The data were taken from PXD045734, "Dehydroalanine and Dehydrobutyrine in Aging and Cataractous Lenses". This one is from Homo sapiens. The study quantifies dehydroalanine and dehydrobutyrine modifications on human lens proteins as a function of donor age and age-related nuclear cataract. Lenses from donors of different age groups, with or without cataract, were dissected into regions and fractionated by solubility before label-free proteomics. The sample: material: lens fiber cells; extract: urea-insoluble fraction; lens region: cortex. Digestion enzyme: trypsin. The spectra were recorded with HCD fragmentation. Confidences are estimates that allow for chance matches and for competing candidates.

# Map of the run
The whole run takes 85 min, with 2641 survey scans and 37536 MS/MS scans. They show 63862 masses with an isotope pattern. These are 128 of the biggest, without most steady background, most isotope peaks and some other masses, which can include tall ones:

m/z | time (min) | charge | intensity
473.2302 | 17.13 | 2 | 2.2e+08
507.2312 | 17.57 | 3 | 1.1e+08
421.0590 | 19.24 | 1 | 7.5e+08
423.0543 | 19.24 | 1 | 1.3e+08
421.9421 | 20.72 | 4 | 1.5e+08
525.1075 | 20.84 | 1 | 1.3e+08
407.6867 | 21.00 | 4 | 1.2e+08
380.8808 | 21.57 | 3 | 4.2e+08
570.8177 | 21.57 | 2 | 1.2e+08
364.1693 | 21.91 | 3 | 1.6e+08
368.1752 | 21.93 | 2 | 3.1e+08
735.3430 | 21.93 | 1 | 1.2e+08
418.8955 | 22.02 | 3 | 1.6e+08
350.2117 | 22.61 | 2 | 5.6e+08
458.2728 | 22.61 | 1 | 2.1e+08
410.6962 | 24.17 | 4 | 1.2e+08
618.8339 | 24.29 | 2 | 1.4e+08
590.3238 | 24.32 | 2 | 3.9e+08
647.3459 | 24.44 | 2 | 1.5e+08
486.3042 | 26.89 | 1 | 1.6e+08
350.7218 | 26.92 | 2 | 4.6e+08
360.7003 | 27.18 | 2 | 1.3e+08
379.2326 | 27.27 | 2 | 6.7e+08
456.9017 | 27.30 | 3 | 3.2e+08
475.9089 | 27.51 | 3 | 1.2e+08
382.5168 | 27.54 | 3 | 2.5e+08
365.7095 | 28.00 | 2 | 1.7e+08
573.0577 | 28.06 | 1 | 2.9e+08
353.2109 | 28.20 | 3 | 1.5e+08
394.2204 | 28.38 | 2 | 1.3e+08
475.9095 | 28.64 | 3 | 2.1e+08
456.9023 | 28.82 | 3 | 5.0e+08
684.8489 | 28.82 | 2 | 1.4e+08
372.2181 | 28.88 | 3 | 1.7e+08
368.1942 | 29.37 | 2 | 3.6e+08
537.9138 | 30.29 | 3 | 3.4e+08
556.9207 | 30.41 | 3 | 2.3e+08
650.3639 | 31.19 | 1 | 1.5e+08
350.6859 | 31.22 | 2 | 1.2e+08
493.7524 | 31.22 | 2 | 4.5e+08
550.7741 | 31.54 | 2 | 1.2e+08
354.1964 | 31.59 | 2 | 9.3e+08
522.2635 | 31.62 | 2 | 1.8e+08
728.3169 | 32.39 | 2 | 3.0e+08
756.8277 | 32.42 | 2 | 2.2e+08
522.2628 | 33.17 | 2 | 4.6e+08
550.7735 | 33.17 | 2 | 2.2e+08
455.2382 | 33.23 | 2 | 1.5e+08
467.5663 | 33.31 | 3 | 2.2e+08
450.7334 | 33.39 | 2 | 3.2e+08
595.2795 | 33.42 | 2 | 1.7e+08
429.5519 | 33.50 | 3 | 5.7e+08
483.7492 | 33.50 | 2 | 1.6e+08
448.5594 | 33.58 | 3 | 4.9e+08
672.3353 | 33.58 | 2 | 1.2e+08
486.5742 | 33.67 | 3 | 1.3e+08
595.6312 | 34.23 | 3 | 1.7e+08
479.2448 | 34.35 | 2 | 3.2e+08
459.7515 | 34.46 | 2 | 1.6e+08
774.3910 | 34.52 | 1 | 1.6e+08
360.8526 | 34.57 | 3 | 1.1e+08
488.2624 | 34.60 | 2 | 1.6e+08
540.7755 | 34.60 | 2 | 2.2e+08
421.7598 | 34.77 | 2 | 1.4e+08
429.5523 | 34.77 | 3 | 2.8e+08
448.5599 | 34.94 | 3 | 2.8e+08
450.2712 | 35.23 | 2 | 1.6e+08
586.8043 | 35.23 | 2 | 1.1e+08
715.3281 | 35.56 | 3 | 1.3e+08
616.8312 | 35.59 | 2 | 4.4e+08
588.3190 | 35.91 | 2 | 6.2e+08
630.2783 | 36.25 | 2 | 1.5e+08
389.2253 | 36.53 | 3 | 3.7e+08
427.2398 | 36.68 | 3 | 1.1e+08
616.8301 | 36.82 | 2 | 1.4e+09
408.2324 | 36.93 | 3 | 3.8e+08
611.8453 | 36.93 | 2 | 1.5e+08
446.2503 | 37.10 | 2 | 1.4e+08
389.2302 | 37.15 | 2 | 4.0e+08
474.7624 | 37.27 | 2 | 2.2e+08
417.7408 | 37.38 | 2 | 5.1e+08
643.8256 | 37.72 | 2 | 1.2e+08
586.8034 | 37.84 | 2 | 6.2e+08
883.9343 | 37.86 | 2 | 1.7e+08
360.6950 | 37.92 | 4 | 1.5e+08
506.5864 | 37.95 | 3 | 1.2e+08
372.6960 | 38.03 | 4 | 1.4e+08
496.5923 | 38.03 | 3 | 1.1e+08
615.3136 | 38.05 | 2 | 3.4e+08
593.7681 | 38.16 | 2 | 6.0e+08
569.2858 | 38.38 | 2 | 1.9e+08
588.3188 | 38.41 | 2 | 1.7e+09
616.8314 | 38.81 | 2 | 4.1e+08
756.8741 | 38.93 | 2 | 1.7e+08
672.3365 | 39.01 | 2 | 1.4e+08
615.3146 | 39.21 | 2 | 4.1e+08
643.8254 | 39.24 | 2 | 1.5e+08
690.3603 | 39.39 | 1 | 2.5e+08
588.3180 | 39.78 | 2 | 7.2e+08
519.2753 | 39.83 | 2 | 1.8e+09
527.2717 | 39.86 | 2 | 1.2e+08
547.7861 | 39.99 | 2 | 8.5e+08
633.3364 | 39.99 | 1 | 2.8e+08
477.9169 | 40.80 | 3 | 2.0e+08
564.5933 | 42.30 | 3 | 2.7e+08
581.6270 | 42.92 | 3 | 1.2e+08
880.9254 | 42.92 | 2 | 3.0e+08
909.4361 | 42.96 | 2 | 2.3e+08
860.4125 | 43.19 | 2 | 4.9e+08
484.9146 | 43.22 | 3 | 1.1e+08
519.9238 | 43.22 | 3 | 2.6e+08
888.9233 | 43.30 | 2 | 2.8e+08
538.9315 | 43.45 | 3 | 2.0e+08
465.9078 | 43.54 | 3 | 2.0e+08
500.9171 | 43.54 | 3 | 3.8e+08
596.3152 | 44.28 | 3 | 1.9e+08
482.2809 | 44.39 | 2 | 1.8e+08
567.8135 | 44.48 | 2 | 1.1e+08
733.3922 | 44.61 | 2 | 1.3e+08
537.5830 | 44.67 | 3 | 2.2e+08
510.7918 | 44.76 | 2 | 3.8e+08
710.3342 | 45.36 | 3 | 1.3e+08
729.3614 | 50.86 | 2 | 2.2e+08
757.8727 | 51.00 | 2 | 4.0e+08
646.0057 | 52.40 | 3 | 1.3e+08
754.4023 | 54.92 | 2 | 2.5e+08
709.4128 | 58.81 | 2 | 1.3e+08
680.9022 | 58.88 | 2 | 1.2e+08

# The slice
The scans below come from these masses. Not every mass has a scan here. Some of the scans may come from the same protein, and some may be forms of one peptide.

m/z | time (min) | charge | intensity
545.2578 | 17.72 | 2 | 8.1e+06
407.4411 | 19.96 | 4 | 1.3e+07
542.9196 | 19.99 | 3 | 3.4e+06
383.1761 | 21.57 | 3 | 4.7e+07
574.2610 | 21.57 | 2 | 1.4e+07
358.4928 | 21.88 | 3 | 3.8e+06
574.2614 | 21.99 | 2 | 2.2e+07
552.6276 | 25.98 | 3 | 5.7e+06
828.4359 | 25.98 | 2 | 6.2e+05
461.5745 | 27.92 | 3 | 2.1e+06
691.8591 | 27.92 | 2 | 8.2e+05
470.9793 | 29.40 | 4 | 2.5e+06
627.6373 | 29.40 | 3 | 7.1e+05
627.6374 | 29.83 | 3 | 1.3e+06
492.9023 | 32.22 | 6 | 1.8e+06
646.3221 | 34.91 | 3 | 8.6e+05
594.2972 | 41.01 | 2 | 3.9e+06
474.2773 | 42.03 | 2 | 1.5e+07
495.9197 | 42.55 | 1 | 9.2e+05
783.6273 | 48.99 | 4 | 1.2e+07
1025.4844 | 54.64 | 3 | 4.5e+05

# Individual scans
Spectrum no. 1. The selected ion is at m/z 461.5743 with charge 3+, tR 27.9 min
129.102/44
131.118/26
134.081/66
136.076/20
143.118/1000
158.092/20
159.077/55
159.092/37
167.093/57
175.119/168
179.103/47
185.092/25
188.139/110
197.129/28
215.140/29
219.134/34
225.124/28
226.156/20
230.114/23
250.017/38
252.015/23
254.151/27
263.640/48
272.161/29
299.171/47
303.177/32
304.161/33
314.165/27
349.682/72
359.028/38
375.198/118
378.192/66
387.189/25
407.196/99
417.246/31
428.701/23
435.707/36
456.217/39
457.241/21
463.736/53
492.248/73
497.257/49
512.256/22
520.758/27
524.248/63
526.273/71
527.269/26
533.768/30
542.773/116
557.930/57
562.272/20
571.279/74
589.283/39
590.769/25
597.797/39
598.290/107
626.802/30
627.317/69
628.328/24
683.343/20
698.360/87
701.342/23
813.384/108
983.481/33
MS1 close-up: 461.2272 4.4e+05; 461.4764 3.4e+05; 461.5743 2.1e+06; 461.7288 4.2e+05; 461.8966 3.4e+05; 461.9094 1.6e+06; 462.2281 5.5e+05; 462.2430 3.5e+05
Peak labels:
375.198	y3 +ERA
378.192	y7++
435.707	y8++ +D
983.481	y9 +L
492.248	y9++
520.758	y10++ +G
571.279	y11++ +T
628.328	b6
562.272	y11-H2O++
626.802	y12-NH3++
225.124	b2-NH3
Call: IQTGLDATHAERA
How sure: 0.85
From: Alpha-crystallin A chain (CRYAA, P02489)

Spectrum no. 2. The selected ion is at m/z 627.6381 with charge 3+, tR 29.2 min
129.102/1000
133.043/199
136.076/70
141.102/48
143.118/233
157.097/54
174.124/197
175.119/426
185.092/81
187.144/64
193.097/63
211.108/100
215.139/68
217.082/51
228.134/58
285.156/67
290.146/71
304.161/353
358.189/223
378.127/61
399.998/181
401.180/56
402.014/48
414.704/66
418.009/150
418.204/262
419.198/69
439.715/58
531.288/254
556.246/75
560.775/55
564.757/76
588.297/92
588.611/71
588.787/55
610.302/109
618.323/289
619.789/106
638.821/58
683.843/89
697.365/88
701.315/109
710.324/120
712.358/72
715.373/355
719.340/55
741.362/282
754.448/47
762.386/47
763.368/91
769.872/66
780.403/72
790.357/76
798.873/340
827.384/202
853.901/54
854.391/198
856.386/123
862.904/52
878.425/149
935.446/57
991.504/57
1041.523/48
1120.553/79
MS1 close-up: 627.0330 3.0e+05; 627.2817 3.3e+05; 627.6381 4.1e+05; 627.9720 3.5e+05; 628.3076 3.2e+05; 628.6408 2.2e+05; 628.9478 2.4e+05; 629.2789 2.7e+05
Peak labels:
175.119	y1 +R
304.161	y2 +E
418.204	y3 +N
741.362	y5 +K[Carboxymethyl]H
935.446	y7 +HG
638.821	y10++ +VEI
712.358	y11++ +F
769.872	y12++ +D
827.384	y13++ +D
228.134	b2 +VQ
853.901	b14++
401.180	y3-NH3
211.108	b2-NH3
378.127	DDF internal
Call: VQDDFVEIHGK[Carboxymethyl]HNER
How sure: 0.60
Not ruled out: VQDDFVEIGHK[Carboxymethyl]HNER [0.10]
Two adjacent residues could be the other way round.
From: Alpha-crystallin A chain (CRYAA, P02489), if the peptide is right

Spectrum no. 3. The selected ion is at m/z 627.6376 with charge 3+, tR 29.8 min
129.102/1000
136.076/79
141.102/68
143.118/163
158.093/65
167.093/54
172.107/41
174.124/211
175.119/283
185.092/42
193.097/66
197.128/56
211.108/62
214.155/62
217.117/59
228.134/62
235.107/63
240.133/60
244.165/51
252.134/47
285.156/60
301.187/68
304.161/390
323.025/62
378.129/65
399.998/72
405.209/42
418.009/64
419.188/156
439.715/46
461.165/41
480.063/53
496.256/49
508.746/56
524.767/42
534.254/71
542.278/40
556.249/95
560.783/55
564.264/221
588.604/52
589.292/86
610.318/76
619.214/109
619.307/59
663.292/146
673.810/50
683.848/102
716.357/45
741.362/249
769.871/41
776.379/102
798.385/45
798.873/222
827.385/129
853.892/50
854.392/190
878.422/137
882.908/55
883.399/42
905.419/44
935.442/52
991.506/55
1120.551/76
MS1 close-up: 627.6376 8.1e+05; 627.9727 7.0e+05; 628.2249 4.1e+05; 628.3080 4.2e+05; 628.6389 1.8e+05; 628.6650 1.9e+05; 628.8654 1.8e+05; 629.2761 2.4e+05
Peak labels:
175.119	y1 +R
304.161	y2 +E
741.362	y5 +K[Carboxymethyl]HN
798.385	y6 +G
935.442	y7 +H
524.767	y8++ +I
589.292	y9++ +E
769.871	y12++ +DFV
827.385	y13++ +D
228.134	b2 +VQ
853.892	b14++
158.093	y1-NH3
211.108	b2-NH3
378.129	DDF internal
Call: VQDDFVEIHGK[Carboxymethyl]HNER
How sure: 0.70
From: Alpha-crystallin A chain (CRYAA, P02489), if the peptide is right

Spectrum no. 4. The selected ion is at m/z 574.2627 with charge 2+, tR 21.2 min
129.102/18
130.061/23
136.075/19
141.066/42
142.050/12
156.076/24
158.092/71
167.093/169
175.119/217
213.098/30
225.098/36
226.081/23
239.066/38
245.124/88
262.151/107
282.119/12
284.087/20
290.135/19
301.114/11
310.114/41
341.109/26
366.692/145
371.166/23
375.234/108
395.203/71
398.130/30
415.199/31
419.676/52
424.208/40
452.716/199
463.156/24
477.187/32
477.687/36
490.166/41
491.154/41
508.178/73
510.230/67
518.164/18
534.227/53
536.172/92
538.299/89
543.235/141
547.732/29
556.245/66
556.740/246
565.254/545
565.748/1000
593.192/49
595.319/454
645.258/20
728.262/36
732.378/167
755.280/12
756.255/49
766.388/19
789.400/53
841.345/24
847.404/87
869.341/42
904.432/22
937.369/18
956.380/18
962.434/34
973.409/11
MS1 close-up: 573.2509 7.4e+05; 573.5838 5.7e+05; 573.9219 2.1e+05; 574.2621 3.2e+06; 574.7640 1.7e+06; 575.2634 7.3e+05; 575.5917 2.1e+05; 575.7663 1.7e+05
Peak labels:
175.119	y1 +R
262.151	y2 +S
375.234	y3 +I
538.299	y4 +Y
595.319	y5 +G
732.378	y6 +H
366.692	y6++
847.404	y7 +D
424.208	y7++
510.230	y8++ +D[Carbamidomethyl]
301.114	b2 +QD[Carbamidomethyl]
973.409	b8
158.092	y1-NH3
245.124	y2-NH3
415.199	y7-H2O++
284.087	b2-NH3
398.130	b3-H2O
536.172	b4-NH3
593.192	b5-NH3
755.280	b6-H2O
756.255	b6-NH3
869.341	b7-NH3
956.380	b8-NH3
565.254	precursor-H2O++
565.748	precursor-NH3++
310.114	DHG internal
136.075	imm(Y)
Call: QD[Carbamidomethyl]DHGYISR
How sure: 0.55
Not ruled out: [Carbamidomethyl]-QDDHGYISR [0.15]
These differ only in where the modification sits.
From: Alpha-crystallin A chain (CRYAA, P02489), if the peptide is right

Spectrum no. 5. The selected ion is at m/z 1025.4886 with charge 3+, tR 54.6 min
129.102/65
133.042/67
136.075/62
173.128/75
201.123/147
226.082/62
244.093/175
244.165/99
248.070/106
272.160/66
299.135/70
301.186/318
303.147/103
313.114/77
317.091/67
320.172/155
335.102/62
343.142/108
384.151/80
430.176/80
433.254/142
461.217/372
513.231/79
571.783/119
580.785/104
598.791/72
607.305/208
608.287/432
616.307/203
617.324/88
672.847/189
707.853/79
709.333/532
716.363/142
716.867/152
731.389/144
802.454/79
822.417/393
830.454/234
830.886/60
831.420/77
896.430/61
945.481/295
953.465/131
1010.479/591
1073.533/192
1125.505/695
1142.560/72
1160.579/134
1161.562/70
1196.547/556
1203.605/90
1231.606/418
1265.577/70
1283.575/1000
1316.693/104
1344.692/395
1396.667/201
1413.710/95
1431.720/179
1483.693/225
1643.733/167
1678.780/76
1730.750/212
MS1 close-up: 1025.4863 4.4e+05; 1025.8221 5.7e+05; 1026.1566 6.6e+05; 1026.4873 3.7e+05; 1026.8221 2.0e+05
Peak labels:
244.165	y2 +PK
301.186	y3 +G
461.217	y4 +C[Carbamidomethyl]
608.287	y5 +F
709.333	y6 +T
822.417	y7 +L
953.465	y8 +M
1010.479	y9 +G
1125.505	y10 +D
1196.547	y11 +A
1283.575	y12 +S
1396.667	y13 +L
1483.693	y14 +S
1643.733	y15 +C[Carbamidomethyl]
1730.750	y16 +S
320.172	b2 +YR
433.254	b3 +L
731.389	b6 +PSN
830.454	b7 +V
945.481	b8 +D
1073.533	b9 +Q
1160.579	b10 +S
580.785	b10++
1231.606	b11 +A
616.307	b11++
1344.692	b12 +L
672.847	b12++
1431.720	b13 +S
716.363	b13++
1678.780	b15 +C[Carbamidomethyl]S
896.430	b16++ +L
129.102	y1-H2O
1265.577	y12-H2O
303.147	b2-NH3
1142.560	b10-H2O
571.783	b10-H2O++
607.305	b11-H2O++
1413.710	b13-H2O
707.853	b13-NH3++
830.886	b15-H2O++
802.454	a7
1203.605	a11
1316.693	a12
173.128	LS-CO internal
201.123	LS internal
244.093	DQ internal
248.070	SC[Carbamidomethyl] internal
272.160	SAL internal
299.135	PSN internal
317.091	SC[Carbamidomethyl]S-H2O internal
335.102	SC[Carbamidomethyl]S internal
513.231	PSNVD internal
133.042	imm(C(cam))
136.075	imm(Y)
716.867	b13++ 13C
Call: YRLPSNVDQSALSC[Carbamidomethyl]SLSADGMLTFC[Carbamidomethyl]GPK
How sure: 0.99
From: Alpha-crystallin A chain (CRYAA, P02489)

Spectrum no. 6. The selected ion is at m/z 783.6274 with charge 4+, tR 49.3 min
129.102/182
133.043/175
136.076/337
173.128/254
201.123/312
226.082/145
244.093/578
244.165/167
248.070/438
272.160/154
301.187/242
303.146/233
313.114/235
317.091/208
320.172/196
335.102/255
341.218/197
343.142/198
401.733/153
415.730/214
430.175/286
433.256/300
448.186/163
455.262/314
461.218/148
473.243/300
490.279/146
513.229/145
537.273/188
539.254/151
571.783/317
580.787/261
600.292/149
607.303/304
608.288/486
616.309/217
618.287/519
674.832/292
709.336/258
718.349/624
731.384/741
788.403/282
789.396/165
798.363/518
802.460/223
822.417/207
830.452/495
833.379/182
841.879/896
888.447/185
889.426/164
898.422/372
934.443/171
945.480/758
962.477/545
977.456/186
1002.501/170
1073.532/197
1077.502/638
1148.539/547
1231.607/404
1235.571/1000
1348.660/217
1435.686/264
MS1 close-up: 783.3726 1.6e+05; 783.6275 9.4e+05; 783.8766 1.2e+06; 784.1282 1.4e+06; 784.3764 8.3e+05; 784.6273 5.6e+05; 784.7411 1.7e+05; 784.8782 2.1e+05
Peak labels: nothing assigned
Call: unknown

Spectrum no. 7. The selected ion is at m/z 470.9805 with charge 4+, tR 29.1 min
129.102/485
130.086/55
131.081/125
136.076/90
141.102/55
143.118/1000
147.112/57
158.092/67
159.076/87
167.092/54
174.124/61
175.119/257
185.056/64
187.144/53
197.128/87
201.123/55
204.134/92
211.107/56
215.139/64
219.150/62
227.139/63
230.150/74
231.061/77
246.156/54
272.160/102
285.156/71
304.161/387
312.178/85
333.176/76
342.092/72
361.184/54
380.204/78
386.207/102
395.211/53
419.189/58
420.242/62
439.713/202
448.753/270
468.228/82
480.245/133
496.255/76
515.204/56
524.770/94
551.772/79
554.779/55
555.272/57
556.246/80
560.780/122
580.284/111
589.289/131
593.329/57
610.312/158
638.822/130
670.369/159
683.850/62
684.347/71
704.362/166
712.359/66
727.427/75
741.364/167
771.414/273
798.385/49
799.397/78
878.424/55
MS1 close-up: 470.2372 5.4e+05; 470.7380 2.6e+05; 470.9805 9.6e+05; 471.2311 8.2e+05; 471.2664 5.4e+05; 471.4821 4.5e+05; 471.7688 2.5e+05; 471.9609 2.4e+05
Peak labels:
175.119	y1 +R
304.161	y2 +E
741.364	y5 +K[Carboxymethyl]HN
798.385	y6 +G
468.228	y7++ +H
524.770	y8++ +I
589.289	y9++ +E
638.822	y10++ +V
712.359	y11++ +F
158.092	y1-NH3
580.284	y9-H2O++
211.107	b2-NH3
Call: VQDDFVEIHGK[Carboxymethyl]HNER
How sure: 0.75
From: Alpha-crystallin A chain (CRYAA, P02489), if the peptide is right

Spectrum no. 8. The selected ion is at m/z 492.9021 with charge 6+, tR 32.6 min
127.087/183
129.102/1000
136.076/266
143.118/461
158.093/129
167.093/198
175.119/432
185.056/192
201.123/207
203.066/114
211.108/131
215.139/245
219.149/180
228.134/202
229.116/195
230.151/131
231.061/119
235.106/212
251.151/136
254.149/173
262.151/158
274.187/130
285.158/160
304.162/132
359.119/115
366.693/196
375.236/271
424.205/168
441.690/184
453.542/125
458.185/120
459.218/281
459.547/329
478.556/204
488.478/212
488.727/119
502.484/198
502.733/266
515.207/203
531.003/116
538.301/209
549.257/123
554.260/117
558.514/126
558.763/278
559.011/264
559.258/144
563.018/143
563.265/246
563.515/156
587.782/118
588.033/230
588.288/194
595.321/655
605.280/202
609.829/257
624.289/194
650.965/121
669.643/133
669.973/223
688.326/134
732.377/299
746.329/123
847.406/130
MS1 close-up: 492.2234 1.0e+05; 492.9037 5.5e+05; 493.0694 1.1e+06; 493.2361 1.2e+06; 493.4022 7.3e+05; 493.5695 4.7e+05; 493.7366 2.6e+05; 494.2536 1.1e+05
Peak labels:
175.119	y1 +R
262.151	y2 +S
375.236	y3 +I
538.301	y4 +Y
595.321	y5 +G
732.377	y6 +H
366.693	y6++
847.406	y7 +D
424.205	y7++
688.326	y11++
459.218	y11+++
669.643	y16+++
228.134	b2 +VQ
458.185	b4 +DD
158.093	y1-NH3
211.108	b2-NH3
359.119	QDD internal
136.076	imm(Y)
669.973	y16+++ 13C
Call: VQDDFVEIHGK[Carboxymethyl]HNERQDDHGYISR
How sure: 0.30
From: Alpha-crystallin A chain (CRYAA, P02489), if the peptide is right

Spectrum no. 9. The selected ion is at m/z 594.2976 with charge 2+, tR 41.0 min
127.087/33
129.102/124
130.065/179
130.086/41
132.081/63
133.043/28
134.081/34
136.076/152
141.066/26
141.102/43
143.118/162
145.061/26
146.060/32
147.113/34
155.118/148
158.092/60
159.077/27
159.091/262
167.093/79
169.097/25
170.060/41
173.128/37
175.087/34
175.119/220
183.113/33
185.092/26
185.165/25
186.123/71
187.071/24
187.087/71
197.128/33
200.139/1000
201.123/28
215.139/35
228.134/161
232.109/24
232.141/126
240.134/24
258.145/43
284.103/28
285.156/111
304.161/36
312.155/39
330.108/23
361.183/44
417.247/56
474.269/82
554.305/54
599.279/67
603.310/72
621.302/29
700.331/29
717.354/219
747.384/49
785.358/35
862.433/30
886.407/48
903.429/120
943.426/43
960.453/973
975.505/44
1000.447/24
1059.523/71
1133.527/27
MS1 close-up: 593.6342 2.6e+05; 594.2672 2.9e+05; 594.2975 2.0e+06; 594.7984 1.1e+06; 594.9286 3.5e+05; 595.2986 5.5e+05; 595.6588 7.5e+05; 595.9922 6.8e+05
Peak labels:
175.119	y1 +R
232.141	y2 +G
361.183	y3 +E
474.269	y4 +L
603.310	y5 +E
717.354	y6 +N
903.429	y7 +W
960.453	y8 +G
1059.523	y9 +V
228.134	b2 +[Carbamidomethyl]-AV
285.156	b3 +G
158.092	y1-NH3
700.331	y6-NH3
886.407	y7-NH3
943.426	y8-NH3
200.139	a2
159.077	EG-CO internal
187.071	EG internal
159.091	imm(W)
Call: [Carbamidomethyl]-AVGWNELEGR
How sure: 0.85
From: Pterin-4-alpha-carbinolamine dehydratase (PCBD1, P61457)

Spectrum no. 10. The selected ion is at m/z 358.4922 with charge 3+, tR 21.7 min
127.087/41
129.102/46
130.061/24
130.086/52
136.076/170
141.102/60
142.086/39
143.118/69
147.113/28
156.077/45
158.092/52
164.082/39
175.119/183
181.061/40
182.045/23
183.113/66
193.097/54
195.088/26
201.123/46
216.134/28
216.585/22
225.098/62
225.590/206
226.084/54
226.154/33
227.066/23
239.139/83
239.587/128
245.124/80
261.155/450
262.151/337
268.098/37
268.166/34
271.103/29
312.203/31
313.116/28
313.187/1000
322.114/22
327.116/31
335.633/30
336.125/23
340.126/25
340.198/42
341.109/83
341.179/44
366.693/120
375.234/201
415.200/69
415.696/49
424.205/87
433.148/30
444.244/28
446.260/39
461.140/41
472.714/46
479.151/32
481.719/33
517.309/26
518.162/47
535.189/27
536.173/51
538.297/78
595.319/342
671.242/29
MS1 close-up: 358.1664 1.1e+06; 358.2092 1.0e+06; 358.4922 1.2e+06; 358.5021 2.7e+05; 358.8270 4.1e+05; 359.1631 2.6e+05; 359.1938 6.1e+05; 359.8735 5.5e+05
Peak labels:
175.119	y1 +R
262.151	y2 +S
375.234	y3 +I
538.297	y4 +Y
595.319	y5 +G
366.693	y6++ +H
424.205	y7++ +D
481.719	y8++ +D
227.066	b2 +[Gln->pyro-Glu]-QD
479.151	b4 +DH
536.173	b5 +G
158.092	y1-NH3
245.124	y2-NH3
415.200	y7-H2O++
415.696	y7-NH3++
472.714	y8-H2O++
461.140	b4-H2O
518.162	b5-H2O
136.076	imm(Y)
Call: [Gln->pyro-Glu]-QDDHGYISR
How sure: 0.99
From: Alpha-crystallin A chain (CRYAA, P02489)

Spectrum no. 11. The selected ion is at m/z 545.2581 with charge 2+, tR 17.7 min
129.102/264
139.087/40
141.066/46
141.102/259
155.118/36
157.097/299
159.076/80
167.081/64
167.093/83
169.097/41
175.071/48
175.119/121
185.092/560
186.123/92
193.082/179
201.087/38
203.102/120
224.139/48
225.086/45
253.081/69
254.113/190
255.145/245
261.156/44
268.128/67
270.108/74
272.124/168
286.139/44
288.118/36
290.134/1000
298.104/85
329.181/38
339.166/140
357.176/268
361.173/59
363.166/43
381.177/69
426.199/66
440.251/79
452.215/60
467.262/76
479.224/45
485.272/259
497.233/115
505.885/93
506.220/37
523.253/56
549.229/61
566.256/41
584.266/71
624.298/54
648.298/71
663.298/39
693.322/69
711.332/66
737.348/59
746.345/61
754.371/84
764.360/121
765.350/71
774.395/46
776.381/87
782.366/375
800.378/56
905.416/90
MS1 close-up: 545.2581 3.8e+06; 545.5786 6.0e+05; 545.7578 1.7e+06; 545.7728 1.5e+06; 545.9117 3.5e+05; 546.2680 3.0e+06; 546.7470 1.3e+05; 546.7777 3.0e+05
Peak labels:
193.082	y2 +SS
290.134	y3 +P
361.173	y4 +A
774.395	y8
800.378	b7
175.071	y2-H2O
272.124	y3-H2O
298.104	b2-H2O
426.199	b3-H2O
523.253	b4-H2O
624.298	b5-H2O
711.332	b6-H2O
782.366	b7-H2O
288.118	a2
268.128	PTS-H2O internal
286.139	PTS internal
357.176	PTSA internal
Call: EE[Carbamidomethyl]KPTSAPSS
How sure: 0.20
Not ruled out: E[Carbamidomethyl]EKPTSAPSS [0.15]; [Carbamidomethyl]-EEKPTSAPSS [0.05]
These differ only in where the modification sits.
From: Alpha-crystallin A chain (CRYAA, P02489), if the peptide is right

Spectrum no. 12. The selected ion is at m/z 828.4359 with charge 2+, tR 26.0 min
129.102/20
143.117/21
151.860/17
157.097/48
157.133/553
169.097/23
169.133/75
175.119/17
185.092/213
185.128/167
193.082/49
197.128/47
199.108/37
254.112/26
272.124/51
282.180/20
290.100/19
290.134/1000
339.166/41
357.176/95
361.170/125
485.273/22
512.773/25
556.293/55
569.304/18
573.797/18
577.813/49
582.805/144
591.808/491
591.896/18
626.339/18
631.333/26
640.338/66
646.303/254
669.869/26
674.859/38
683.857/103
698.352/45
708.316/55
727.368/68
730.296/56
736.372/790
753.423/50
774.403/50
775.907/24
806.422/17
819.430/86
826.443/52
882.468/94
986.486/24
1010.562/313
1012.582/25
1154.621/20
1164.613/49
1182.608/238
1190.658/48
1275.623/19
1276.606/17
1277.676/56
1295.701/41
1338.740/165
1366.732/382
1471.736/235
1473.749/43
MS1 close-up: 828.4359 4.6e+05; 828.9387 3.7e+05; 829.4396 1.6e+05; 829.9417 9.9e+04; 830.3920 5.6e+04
Peak labels:
193.082	y2 +SS
290.134	y3 +P
361.170	y4 +A
646.303	y7 +PTS
774.403	y8 +K
1275.623	y12
1471.736	y14 +PV
736.372	y14++
185.128	b2 +AI
282.180	b3 +P
753.423	b7
882.468	b8 +E
1010.562	b9 +K
1295.701	b12 +PTS
1366.732	b13 +A
775.907	b15++ +PS
272.124	y3-H2O
727.368	y14-H2O++
1190.658	b11-H2O
1277.676	b12-H2O
674.859	b13-H2O++
157.133	a2
1338.740	a13
819.430	precursor-H2O++
157.097	PS-CO internal
169.097	AP internal
169.133	PV-CO internal
185.092	PS internal
197.128	PV internal
199.108	PT internal
357.176	PTSA internal
569.304	PVSRE internal
Call: AIPVSREEKPTSAPSS
How sure: 0.99
From: Alpha-crystallin A chain (CRYAA, P02489)

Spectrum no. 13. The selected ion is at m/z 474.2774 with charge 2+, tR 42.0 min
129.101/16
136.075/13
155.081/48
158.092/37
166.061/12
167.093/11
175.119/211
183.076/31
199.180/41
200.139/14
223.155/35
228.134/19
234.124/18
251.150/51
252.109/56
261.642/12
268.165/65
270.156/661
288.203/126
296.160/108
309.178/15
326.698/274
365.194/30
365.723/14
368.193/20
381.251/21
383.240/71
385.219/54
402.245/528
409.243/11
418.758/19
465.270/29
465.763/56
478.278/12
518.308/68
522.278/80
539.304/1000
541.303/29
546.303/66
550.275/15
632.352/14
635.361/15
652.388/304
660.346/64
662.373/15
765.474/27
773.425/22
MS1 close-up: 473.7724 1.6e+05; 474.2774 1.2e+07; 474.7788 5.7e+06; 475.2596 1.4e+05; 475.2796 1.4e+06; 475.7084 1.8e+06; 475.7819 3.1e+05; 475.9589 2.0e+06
Peak labels:
175.119	y1 +R
402.245	y3 +IN
539.304	y4 +H
270.156	y4++
652.388	y5 +L
326.698	y5++
765.474	y6 +L
383.240	y6++
418.758	y7++ +A
183.076	b2 +[Gln->pyro-Glu]-QA
296.160	b3 +L
409.243	b4 +L
546.303	b5 +H
773.425	b7 +IN
158.092	y1-NH3
385.219	y3-NH3
522.278	y4-NH3
261.642	y4-NH3++
635.361	y5-NH3
155.081	a2
268.165	a3
381.251	a4
518.308	a5
465.270	precursor-H2O++
465.763	precursor-NH3++
200.139	IN-CO internal
223.155	LH-CO internal
228.134	IN internal
251.150	LH internal
365.194	HIN internal
478.278	LHIN internal
Call: [Gln->pyro-Glu]-QALLHINR
How sure: 0.75

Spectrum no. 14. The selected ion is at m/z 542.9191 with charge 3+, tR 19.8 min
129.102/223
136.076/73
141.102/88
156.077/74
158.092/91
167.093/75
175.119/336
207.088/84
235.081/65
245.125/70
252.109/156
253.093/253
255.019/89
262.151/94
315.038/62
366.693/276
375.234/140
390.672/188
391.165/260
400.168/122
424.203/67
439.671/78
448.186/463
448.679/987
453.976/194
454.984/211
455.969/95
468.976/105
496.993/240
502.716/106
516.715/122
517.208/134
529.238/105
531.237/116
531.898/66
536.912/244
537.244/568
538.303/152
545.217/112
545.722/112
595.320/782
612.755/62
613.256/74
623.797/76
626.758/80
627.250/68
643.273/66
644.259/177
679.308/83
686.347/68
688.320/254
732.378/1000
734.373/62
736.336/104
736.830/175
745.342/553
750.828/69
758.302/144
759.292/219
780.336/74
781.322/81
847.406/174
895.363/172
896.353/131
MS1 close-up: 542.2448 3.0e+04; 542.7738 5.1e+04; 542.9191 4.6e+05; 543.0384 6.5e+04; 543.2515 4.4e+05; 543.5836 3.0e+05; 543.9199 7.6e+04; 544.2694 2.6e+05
Against scan 10, this peptide measures about 553.28 Da heavier. The peaks in common include that scan's y1, y2, y3, y4, y5, y6++ and y7++. Moved by the same mass: that scan's b2 to 780.336 (b6 here).
Peak labels:
175.119	y1 +R
262.151	y2 +S
375.234	y3 +I
538.303	y4 +Y
595.320	y5 +G
732.378	y6 +H
366.693	y6++
847.406	y7 +D
424.203	y7++
623.797	y10++ +RQD
688.320	y11++ +E
745.342	y12++ +N
252.109	b2 +HN
780.336	b6
390.672	b6++
895.363	b7 +D
448.186	b7++
516.715	b8++ +H
626.758	b10++ +GY
158.092	y1-NH3
245.125	y2-NH3
736.336	y12-H2O++
736.830	y12-NH3++
235.081	b2-NH3
439.671	b7-NH3++
536.912	precursor-H2O+++
253.093	DH internal
529.238	ERQD internal
136.076	imm(Y)
Call: HNERQDDHGYISR
How sure: 0.99
From: Alpha-crystallin A chain (CRYAA, P02489)

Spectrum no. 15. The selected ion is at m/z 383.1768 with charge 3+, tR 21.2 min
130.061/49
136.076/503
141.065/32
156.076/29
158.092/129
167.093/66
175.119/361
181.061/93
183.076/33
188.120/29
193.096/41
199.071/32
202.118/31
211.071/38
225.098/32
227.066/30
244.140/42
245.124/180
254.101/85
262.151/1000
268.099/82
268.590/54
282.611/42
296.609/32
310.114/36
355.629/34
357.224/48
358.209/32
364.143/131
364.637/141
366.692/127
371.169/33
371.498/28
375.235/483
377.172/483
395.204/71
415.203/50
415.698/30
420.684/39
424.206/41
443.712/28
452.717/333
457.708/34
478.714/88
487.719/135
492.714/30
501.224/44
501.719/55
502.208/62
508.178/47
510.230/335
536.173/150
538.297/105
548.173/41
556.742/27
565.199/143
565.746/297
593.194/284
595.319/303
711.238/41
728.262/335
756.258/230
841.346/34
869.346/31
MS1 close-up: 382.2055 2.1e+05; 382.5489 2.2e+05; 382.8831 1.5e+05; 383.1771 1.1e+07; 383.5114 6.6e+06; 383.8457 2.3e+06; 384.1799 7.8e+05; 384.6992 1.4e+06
Against scan 10, the neutral mass is about 74.05 Da heavier. Recurring here: scan 10's y1, y2, y3, y4 and y5.
Peak labels:
175.119	y1 +R
262.151	y2 +S
375.235	y3 +I
188.120	y3++
538.297	y4 +Y
595.319	y5 +G
395.204	y6++ +H[Carbamidomethyl]
452.717	y7++ +D
510.230	y8++ +D
158.092	y1-NH3
244.140	y2-H2O
245.124	y2-NH3
357.224	y3-H2O
358.209	y3-NH3
443.712	y7-H2O++
501.224	y8-H2O++
501.719	y8-NH3++
227.066	b2-NH3
536.173	b4-NH3
268.099	b4-H2O++
268.590	b4-NH3++
593.194	b5-NH3
296.609	b5-H2O++
756.258	b6-NH3
869.346	b7-NH3
377.172	precursor-H2O+++
310.114	DH[Carbamidomethyl] internal
136.076	imm(Y)
Call: QDDH[Carbamidomethyl]GYISR
How sure: 0.55
Not ruled out: QDD[Carbamidomethyl]HGYISR [0.15]
These differ only in where the modification sits.
From: Alpha-crystallin A chain (CRYAA, P02489), if the peptide is right

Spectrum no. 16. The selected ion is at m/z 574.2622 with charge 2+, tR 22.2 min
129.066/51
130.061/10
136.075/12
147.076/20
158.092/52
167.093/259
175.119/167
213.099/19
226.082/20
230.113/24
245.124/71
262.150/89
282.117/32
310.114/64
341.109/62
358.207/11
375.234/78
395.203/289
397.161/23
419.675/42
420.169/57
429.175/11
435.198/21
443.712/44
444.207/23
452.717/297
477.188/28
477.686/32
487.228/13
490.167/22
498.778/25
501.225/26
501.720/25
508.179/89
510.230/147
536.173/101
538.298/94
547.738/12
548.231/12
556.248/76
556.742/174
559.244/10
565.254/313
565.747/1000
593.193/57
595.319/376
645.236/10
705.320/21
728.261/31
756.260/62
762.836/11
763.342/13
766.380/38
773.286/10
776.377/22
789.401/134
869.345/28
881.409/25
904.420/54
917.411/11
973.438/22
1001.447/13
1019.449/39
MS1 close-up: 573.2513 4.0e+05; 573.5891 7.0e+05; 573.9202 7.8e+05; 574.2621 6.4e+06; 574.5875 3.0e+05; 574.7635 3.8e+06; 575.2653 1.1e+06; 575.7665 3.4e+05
Relative to scan 10, this peptide measures about 74.06 Da heavier. Shared peaks include scan 10's y1, y2, y3, y4 and y5.
Peak labels:
175.119	y1 +R
262.150	y2 +S
375.234	y3 +I
538.298	y4 +Y
595.319	y5 +G
789.401	y6 +H[Carbamidomethyl]
395.203	y6++
904.420	y7 +D
452.717	y7++
1019.449	y8 +D
510.230	y8++
773.286	b6
158.092	y1-NH3
245.124	y2-NH3
358.207	y3-NH3
443.712	y7-H2O++
444.207	y7-NH3++
1001.447	y8-H2O
501.225	y8-H2O++
501.720	y8-NH3++
226.082	b2-H2O
341.109	b3-H2O
536.173	b4-NH3
593.193	b5-NH3
756.260	b6-NH3
869.345	b7-NH3
565.254	precursor-H2O++
565.747	precursor-NH3++
282.117	DH[Carbamidomethyl]-CO internal
310.114	DH[Carbamidomethyl] internal
136.075	imm(Y)
Call: QDDH[Carbamidomethyl]GYISR
How sure: 0.75
From: Alpha-crystallin A chain (CRYAA, P02489), if the peptide is right

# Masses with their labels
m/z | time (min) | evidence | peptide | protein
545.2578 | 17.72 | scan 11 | EE[Carbamidomethyl]KPTSAPSS (only a guess) | CRYAA, if the peptide is right
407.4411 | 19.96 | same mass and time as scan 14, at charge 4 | HNERQDDHGYISR | CRYAA
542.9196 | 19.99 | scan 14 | HNERQDDHGYISR | CRYAA
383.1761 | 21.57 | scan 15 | QDDH[Carbamidomethyl]GYISR (uncertain) | CRYAA, if the peptide is right
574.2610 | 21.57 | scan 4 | QD[Carbamidomethyl]DHGYISR (uncertain) | CRYAA, if the peptide is right
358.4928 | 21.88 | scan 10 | [Gln->pyro-Glu]-QDDHGYISR | CRYAA
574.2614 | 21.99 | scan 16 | QDDH[Carbamidomethyl]GYISR (uncertain) | CRYAA, if the peptide is right
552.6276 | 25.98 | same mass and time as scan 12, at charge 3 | AIPVSREEKPTSAPSS | CRYAA
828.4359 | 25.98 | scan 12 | AIPVSREEKPTSAPSS | CRYAA
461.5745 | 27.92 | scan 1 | IQTGLDATHAERA | CRYAA
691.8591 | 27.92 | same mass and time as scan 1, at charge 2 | IQTGLDATHAERA | CRYAA
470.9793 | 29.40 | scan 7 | VQDDFVEIHGK[Carboxymethyl]HNER (uncertain) | CRYAA, if the peptide is right
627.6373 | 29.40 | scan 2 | VQDDFVEIHGK[Carboxymethyl]HNER (uncertain) | CRYAA, if the peptide is right
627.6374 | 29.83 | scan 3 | VQDDFVEIHGK[Carboxymethyl]HNER (uncertain) | CRYAA, if the peptide is right
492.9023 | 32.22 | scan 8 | VQDDFVEIHGK[Carboxymethyl]HNERQDDHGYISR (only a guess) | CRYAA, if the peptide is right
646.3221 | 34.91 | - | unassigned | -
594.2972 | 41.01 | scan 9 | [Carbamidomethyl]-AVGWNELEGR | PCBD1
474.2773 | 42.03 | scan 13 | [Gln->pyro-Glu]-QALLHINR (uncertain) | -
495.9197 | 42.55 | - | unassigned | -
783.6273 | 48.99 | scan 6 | unassigned | -
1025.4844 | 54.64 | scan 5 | YRLPSNVDQSALSC[Carbamidomethyl]SLSADGMLTFC[Carbamidomethyl]GPK | CRYAA

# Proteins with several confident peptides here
- Scans 1, 5, 10, 12 and 14: 5 peptides of Alpha-crystallin A chain (CRYAA, P02489). These scans cover residues 100-112 and 118-173 of its 173 residues. Scans 2, 3, 4, 7, 8, 11, 15 and 16 may belong here too.